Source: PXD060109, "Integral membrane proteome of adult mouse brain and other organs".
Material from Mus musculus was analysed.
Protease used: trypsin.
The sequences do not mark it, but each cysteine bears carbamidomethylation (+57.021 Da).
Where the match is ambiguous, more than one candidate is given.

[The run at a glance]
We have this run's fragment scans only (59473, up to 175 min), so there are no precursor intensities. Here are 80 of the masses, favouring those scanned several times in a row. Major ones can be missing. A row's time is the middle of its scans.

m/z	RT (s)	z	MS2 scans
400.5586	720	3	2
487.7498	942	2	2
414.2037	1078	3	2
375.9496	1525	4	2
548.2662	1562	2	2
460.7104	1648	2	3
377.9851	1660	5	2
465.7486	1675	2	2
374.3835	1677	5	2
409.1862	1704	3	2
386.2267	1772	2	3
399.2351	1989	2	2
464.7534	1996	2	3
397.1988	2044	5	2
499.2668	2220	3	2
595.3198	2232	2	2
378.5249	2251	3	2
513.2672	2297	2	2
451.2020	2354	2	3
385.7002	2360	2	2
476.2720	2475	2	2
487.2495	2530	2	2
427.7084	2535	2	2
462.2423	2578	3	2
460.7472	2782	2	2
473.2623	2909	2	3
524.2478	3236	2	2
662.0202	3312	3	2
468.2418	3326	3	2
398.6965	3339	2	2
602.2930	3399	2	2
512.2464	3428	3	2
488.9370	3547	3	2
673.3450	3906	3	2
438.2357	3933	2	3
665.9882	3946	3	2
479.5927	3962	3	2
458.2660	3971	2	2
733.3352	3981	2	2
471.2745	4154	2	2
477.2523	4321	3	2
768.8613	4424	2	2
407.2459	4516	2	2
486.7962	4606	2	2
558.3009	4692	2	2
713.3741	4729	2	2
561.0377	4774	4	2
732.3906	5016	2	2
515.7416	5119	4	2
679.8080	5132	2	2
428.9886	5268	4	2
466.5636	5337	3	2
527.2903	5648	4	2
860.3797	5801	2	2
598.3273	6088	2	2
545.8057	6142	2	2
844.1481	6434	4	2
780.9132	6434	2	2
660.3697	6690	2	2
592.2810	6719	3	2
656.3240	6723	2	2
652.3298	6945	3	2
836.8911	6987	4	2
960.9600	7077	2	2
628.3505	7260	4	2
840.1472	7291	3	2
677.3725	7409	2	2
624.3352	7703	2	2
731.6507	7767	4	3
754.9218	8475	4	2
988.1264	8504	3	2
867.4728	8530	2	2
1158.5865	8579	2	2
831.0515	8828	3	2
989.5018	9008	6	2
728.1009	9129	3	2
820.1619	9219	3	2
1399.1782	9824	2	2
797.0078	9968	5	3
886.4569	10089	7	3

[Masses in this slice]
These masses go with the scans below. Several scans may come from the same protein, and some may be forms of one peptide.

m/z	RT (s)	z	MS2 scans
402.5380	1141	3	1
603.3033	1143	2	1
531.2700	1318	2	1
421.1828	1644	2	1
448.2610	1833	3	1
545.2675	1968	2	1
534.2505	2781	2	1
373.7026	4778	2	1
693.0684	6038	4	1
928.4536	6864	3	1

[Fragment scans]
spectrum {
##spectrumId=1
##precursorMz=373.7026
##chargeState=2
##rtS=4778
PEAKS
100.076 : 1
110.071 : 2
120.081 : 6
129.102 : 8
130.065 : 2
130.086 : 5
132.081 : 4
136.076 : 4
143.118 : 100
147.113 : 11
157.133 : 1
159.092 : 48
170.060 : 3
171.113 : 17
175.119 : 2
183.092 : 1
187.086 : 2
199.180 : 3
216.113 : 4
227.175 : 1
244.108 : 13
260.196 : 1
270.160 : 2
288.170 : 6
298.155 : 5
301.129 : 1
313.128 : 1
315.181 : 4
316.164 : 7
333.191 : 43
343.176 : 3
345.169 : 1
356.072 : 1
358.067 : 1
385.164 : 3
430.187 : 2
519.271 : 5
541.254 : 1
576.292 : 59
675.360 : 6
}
Leading candidate: unknown

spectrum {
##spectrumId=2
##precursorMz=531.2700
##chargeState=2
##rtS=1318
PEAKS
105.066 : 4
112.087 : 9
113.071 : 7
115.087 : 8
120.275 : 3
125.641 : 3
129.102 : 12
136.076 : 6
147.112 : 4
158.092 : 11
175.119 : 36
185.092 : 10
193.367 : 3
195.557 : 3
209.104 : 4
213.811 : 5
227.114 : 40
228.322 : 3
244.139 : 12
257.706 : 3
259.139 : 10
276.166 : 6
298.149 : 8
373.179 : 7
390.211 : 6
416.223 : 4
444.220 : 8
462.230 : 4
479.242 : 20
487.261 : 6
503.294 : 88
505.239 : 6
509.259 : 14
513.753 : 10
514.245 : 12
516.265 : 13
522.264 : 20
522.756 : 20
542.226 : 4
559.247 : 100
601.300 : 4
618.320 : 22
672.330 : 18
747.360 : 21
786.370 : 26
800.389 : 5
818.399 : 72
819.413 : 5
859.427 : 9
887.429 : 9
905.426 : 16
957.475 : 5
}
Leading candidate: SRAEDLNTR
Conf.: 99%
Other possibilities: n/a
Annotation: 175.12 y1 | 276.17 y2 | 390.21 y3 | 503.29 y4 | 618.32 y5 | 747.36 y6 | 818.40 y7 | 244.14 b2 | 444.22 b4 | 559.25 b5 | 672.33 b6 | 786.37 b7 | 887.43 b8 | 158.09 y1-NH3 | 259.14 y2-NH3 | 373.18 y3-NH3 | 601.30 y5-NH3 | 800.39 y7-H2O | 957.48 y8-NH3 | 479.24 y8-NH3++ | 227.11 b2-NH3 | 298.15 b3-NH3 | 542.23 b5-NH3 | 416.22 a4 | 859.43 a8 | 522.26 parent-H2O++ | 522.76 parent-NH3++ | 112.09 imm R-NH3

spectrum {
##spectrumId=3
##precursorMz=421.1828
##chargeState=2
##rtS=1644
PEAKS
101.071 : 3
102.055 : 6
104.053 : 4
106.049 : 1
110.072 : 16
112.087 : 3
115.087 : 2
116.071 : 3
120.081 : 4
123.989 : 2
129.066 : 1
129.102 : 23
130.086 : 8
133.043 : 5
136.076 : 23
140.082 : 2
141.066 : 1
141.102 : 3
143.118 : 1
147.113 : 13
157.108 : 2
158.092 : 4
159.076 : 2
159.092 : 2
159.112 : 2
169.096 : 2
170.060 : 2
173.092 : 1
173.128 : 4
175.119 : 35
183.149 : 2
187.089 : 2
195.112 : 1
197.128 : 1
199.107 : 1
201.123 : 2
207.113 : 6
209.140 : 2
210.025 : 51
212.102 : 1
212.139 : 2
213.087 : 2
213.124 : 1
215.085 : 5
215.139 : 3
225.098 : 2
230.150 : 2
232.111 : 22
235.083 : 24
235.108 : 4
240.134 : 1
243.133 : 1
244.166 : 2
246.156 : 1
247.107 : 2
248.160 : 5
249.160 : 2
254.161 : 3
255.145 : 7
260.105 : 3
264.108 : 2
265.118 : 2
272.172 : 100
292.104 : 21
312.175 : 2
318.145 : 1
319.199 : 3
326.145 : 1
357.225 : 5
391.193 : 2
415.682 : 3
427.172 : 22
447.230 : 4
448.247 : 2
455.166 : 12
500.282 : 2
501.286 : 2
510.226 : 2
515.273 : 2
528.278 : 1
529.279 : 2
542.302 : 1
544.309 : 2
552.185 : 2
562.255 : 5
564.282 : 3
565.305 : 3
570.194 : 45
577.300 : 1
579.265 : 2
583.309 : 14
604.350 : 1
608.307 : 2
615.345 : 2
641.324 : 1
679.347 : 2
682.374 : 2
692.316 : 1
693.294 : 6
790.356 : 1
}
Leading candidate: HN[Ammonia-loss]GYDPR
Conf.: 50%
Other possibilities: something unlisted - 50%
Annotation: 175.12 y1 | 272.17 y2 | 235.08 b2 | 292.10 b3 | 455.17 b4 | 570.19 b5 | 157.11 y1-H2O | 158.09 y1-NH3 | 254.16 y2-H2O | 255.15 y2-NH3 | 552.19 b5-H2O | 264.11 a3 | 427.17 a4 | 213.09 int(DP) | 110.07 imm H | 112.09 imm R-NH3 | 136.08 imm Y

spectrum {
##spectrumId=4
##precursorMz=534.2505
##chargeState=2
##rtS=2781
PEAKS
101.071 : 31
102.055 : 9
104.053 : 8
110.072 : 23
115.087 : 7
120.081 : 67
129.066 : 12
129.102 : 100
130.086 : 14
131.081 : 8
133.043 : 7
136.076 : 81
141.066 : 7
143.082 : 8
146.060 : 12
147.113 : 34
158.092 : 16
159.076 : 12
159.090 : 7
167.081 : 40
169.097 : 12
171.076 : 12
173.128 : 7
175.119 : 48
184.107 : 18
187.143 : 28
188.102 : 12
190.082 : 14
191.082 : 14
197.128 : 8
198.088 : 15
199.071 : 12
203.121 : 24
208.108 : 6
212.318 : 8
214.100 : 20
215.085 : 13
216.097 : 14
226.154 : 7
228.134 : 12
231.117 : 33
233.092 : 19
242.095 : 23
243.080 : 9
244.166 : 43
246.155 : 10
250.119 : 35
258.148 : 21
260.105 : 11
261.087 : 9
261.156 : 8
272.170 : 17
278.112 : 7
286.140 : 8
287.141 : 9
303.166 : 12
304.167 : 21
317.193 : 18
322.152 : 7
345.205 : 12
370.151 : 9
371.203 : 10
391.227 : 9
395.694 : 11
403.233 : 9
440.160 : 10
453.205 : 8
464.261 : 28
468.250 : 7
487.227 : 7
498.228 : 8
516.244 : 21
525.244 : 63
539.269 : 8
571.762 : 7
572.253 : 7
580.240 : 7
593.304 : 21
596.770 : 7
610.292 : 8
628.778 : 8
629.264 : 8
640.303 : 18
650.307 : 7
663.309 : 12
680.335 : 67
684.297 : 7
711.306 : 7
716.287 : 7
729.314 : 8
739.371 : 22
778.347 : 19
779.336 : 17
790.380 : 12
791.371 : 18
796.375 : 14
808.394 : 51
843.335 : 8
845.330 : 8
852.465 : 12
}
Leading candidate: QMQSEFAAR
Conf.: 99%
Other possibilities: n/a
Annotation: 175.12 y1 | 246.16 y2 | 317.19 y3 | 464.26 y4 | 593.30 y5 | 680.34 y6 | 808.39 y7 | 260.11 b2 | 158.09 y1-NH3 | 663.31 y6-NH3 | 790.38 y7-H2O | 791.37 y7-NH3 | 395.69 y7-H2O++ | 242.10 b2-H2O | 243.08 b2-NH3 | 370.15 b3-H2O | 101.07 a1 | 525.24 parent-H2O++ | 102.06 imm E | 104.05 imm M | 120.08 imm F

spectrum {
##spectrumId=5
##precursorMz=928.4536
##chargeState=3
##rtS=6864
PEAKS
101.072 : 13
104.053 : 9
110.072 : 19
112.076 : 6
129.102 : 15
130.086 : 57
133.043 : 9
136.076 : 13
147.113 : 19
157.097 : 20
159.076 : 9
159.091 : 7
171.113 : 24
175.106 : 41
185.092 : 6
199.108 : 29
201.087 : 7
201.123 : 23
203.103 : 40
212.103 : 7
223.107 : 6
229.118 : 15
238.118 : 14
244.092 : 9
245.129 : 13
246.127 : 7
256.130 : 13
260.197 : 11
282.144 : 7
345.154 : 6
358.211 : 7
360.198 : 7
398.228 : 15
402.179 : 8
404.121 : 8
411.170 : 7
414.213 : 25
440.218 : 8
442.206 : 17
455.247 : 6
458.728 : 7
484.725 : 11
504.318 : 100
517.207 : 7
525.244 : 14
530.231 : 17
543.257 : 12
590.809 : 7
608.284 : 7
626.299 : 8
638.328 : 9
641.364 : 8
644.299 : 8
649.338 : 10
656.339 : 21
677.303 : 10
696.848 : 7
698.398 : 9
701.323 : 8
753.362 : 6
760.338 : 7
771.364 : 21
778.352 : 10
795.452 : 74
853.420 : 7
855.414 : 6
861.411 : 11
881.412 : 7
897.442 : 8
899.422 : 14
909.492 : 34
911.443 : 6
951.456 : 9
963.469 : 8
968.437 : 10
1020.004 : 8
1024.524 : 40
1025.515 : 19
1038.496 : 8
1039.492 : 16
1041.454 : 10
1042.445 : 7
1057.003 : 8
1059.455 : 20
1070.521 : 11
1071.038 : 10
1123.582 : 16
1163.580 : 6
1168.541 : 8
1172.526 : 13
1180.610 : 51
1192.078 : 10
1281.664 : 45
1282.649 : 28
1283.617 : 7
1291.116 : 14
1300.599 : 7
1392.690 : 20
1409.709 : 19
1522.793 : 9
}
Leading candidate: TTPTGWTLDQCIQTGVDNPGHPFIK
Conf.: 99%
Other possibilities: n/a
Annotation: 147.11 y1 | 260.20 y2 | 504.32 y4 | 698.40 y6 | 795.45 y7 | 398.23 y7++ | 909.49 y8 | 455.25 y8++ | 1024.52 y9 | 1123.58 y10 | 1180.61 y11 | 590.81 y11++ | 1281.66 y12 | 1409.71 y13 | 1522.79 y14 | 963.47 y17++ | 1020.00 y18++ | 1070.52 y19++ | 1163.58 y20++ | 1192.08 y21++ | 1291.12 y23++ | 203.10 b2 | 644.30 b6 | 129.10 y1-H2O | 130.09 y1-NH3 | 1392.69 y13-NH3 | 696.85 y13-NH3++ | 897.44 y16-NH3++ | 185.09 b2-H2O | 282.14 b3-H2O | 440.22 b5-H2O | 626.30 b6-H2O | 175.11 a2 | 157.10 int(GV) | 159.08 int(TG) | 171.11 int(TP-CO) | 199.11 int(TP) | 201.12 int(LD-CO) | 212.10 int(NP) | 229.12 int(LD) | 238.12 int(PTG-H2O) | 244.09 int(DQ) | 245.13 int(PF) | 256.13 int(PTG) | 345.15 int(TGW) | 358.21 int(PFI) | 402.18 int(QCI) | 404.12 int(DQC) | 442.21 int(PTGW) | 517.21 int(LDQC) | 543.26 int(PTGWT) | 656.34 int(PTGWTL) | 101.07 imm Q | 110.07 imm H | 133.04 imm C(cam) | 159.09 imm W

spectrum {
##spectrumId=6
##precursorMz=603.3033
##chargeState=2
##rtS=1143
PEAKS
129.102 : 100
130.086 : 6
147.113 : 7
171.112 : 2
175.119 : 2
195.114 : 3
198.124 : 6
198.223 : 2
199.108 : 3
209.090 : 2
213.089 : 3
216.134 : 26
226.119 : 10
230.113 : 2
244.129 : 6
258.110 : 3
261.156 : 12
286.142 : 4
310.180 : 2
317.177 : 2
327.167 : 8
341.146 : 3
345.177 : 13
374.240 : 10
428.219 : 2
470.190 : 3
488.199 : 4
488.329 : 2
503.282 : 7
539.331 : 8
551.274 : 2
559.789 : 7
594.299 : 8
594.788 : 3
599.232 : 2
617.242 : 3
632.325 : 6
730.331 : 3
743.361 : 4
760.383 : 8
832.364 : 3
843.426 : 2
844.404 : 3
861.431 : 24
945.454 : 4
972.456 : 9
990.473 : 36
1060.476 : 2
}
Leading candidate: SKETQEELNK
Conf.: 99%
Other possibilities: n/a
Annotation: 147.11 y1 | 261.16 y2 | 374.24 y3 | 503.28 y4 | 632.33 y5 | 760.38 y6 | 861.43 y7 | 990.47 y8 | 559.79 y9++ | 216.13 b2 | 345.18 b3 | 832.36 b7 | 945.45 b8 | 129.10 y1-H2O | 130.09 y1-NH3 | 244.13 y2-NH3 | 743.36 y6-NH3 | 843.43 y7-H2O | 844.40 y7-NH3 | 972.46 y8-H2O | 551.27 y9-NH3++ | 198.12 b2-H2O | 199.11 b2-NH3 | 327.17 b3-H2O | 428.22 b4-H2O | 594.30 parent-H2O++ | 594.79 parent-NH3++ | 230.11 int(TQ) | 258.11 int(QE) | 488.20 int(ETQE)

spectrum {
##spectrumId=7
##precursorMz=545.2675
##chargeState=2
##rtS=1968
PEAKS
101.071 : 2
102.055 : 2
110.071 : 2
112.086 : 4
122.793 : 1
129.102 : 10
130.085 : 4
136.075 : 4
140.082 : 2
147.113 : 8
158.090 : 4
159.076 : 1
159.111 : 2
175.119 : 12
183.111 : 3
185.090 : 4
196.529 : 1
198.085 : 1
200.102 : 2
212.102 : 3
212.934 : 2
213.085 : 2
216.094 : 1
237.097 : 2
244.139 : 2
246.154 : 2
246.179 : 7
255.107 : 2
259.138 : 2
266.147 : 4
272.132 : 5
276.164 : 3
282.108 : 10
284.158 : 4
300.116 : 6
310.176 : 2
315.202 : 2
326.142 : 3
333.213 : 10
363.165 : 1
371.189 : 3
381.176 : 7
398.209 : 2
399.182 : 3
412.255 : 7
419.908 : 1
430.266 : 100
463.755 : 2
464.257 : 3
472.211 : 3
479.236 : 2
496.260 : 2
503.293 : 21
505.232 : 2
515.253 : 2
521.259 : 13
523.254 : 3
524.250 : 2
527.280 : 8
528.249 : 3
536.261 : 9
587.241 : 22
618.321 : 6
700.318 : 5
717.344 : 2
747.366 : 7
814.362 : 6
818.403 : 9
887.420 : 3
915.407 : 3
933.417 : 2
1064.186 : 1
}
Against scan 2, the neutral mass is about 28.00 Da heavier. Shared peaks include that scan's y1, y2, y4, y5, y6 and y7. Shifted by that mass: scan 2's b2 to 272.13, b4 to 472.21, b5 to 587.24, b6 to 700.32, b7 to 814.36.
Leading candidate: [Formyl]-SRAEDLNTR
Conf.: 80%
Other possibilities: S[Formyl]RAEDLNTR - 5%; something unlisted - 15%
The doubt is over which residue is modified.
Annotation for the first candidate: 175.12 y1 | 276.16 y2 | 503.29 y4 | 618.32 y5 | 747.37 y6 | 818.40 y7 | 272.13 b2 | 472.21 b4 | 587.24 b5 | 700.32 b6 | 814.36 b7 | 915.41 b8 | 158.09 y1-NH3 | 259.14 y2-NH3 | 479.24 y8-NH3++ | 255.11 b2-NH3 | 326.14 b3-NH3 | 399.18 b7-NH3++ | 244.14 a2 | 887.42 a8 | 536.26 parent-H2O++ | 102.06 imm E | 112.09 imm R-NH3

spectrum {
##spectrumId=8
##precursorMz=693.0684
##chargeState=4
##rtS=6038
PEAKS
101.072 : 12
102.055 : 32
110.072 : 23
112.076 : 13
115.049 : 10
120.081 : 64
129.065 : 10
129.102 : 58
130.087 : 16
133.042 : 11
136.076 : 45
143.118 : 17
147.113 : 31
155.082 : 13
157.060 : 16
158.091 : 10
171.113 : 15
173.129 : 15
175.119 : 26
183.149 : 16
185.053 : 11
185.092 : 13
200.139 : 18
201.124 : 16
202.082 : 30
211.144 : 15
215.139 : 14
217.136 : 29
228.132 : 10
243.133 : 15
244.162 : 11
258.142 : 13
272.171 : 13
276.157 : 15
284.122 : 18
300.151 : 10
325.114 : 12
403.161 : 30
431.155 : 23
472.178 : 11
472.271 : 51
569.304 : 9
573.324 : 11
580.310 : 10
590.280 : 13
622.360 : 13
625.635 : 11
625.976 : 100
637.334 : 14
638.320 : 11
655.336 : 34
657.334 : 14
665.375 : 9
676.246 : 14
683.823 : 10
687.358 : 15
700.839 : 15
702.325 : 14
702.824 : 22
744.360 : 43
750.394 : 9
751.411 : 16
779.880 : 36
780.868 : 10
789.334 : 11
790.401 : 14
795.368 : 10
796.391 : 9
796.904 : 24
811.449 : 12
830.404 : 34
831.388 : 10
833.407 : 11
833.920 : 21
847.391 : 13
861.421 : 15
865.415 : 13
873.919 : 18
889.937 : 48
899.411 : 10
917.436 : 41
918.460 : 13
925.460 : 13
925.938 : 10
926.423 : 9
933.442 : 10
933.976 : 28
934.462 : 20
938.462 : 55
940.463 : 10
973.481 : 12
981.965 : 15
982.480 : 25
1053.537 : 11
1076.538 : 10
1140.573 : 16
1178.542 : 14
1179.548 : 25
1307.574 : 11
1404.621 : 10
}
Leading candidate: EGSSFEGLESSTASSMELEELRHEK
Conf.: 90%
Other possibilities: n/a
Annotation: 147.11 y1 | 276.16 y2 | 811.45 y6 | 657.33 y10++ | 700.84 y11++ | 744.36 y12++ | 779.88 y13++ | 830.40 y14++ | 873.92 y15++ | 917.44 y16++ | 981.97 y17++ | 129.10 y1-H2O | 130.09 y1-NH3 | 258.14 y2-H2O | 665.38 y5-NH3 | 865.42 y15-NH3++ | 789.33 b8-H2O | 102.06 a1 | 110.07 imm H | 120.08 imm F

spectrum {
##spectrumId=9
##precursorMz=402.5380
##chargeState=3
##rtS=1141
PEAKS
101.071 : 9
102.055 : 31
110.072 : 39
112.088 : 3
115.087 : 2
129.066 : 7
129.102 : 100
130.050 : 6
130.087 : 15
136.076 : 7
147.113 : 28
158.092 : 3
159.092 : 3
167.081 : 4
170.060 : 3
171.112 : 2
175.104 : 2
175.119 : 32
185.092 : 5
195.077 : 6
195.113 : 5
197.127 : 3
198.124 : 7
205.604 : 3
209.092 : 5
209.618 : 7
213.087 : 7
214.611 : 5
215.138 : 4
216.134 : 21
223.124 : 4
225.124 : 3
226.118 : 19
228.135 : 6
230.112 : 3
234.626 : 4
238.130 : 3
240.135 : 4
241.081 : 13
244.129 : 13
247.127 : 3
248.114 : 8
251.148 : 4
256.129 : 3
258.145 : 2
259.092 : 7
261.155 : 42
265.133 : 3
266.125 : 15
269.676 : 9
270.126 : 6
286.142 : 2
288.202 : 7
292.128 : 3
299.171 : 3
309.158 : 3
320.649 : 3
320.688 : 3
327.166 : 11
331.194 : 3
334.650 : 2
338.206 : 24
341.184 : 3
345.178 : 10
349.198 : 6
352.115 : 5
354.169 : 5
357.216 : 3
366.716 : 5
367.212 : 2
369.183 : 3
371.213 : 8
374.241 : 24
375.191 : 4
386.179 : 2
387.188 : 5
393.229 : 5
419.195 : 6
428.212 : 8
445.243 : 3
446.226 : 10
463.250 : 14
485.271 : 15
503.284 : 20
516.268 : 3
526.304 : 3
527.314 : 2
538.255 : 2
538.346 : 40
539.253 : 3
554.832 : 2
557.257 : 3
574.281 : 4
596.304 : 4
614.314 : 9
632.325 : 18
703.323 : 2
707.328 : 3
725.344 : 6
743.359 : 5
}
The same neutral mass as scan 6, at another charge and at about the same time. Shared peaks include scan 6's b2, b3, y1, y2, y3, y4 and y5.
Leading candidate: SKETQEELNK
Conf.: 99%
Other possibilities: n/a
Annotation: 147.11 y1 | 261.16 y2 | 374.24 y3 | 503.28 y4 | 632.33 y5 | 216.13 b2 | 345.18 b3 | 446.23 b4 | 574.28 b5 | 703.32 b6 | 129.10 y1-H2O | 130.09 y1-NH3 | 244.13 y2-NH3 | 357.22 y3-NH3 | 485.27 y4-H2O | 614.31 y5-H2O | 743.36 y6-NH3 | 198.12 b2-H2O | 327.17 b3-H2O | 428.21 b4-H2O | 214.61 b4-H2O++ | 557.26 b5-NH3 | 101.07 imm Q | 102.06 imm E

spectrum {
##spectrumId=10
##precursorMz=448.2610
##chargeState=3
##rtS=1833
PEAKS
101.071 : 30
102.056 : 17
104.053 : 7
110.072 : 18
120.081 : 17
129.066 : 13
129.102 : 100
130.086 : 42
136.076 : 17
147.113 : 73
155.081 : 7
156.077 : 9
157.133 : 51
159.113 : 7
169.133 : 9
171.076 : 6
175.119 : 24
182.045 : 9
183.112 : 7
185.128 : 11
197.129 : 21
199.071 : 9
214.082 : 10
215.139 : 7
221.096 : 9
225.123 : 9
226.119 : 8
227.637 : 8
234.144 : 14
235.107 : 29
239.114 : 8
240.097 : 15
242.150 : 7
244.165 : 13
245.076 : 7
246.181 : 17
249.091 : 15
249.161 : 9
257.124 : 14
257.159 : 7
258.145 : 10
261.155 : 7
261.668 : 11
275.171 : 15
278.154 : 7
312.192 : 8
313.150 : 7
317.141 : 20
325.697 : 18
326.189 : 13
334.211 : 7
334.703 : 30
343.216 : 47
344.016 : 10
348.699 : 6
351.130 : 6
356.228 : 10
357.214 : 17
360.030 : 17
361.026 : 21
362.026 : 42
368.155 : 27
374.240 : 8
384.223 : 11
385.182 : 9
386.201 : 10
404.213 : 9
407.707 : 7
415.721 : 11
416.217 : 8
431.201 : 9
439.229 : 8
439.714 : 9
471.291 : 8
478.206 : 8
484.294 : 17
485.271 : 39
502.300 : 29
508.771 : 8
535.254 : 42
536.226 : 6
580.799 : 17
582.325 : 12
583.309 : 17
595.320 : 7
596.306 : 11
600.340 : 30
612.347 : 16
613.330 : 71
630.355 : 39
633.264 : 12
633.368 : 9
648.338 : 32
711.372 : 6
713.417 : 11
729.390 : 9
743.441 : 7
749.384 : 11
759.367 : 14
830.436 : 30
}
Leading candidate: KKVDELQQQVK
Conf.: 99%
Other possibilities: n/a
Annotation: 147.11 y1 | 246.18 y2 | 374.24 y3 | 502.30 y4 | 630.36 y5 | 743.44 y6 | 129.10 b2++ | 471.29 b4 | 600.34 b5 | 713.42 b6 | 357.21 b6++ | 485.27 b8++ | 130.09 y1-NH3 | 356.23 y3-H2O | 613.33 y5-NH3 | 227.64 b4-NH3++ | 582.33 b5-H2O | 583.31 b5-NH3 | 348.70 b6-NH3++ | 385.18 int(QQQ) | 101.07 imm Q | 102.06 imm E
Another precursor seems to contribute: ALGSSVTENNKPK, 3+, precursor 448.91. Ions: 185.13 b2 | 242.15 b3 | 244.17 y2 | 416.22 b5 | 729.39 y6 | 830.44 y7

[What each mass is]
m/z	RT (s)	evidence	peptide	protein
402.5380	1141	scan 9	SKETQEELNK	Golga5
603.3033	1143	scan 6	SKETQEELNK	Golga5
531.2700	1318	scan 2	SRAEDLNTR	Tmed7
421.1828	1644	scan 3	HN[Ammonia-loss]GYDPR (only a guess)	Ckmt1 (or a close relative), if the peptide is right
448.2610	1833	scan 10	KKVDELQQQVK	Golga5
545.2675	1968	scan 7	[Formyl]-SRAEDLNTR (site uncertain)	Tmed7
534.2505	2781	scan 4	QMQSEFAAR	Golga5
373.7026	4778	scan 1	no label	-
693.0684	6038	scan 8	EGSSFEGLESSTASSMELEELRHEK	Golga5
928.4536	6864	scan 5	TTPTGWTLDQCIQTGVDNPGHPFIK	Ckmt1

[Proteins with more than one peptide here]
- Scans 4, 6, 8, 9 and 10: 4 peptides of Golgin subfamily A member 5 (Golga5, Q9QYE6). These scans cover residues 250-259, 368-376, 403-413 and 449-473 of its 729 residues.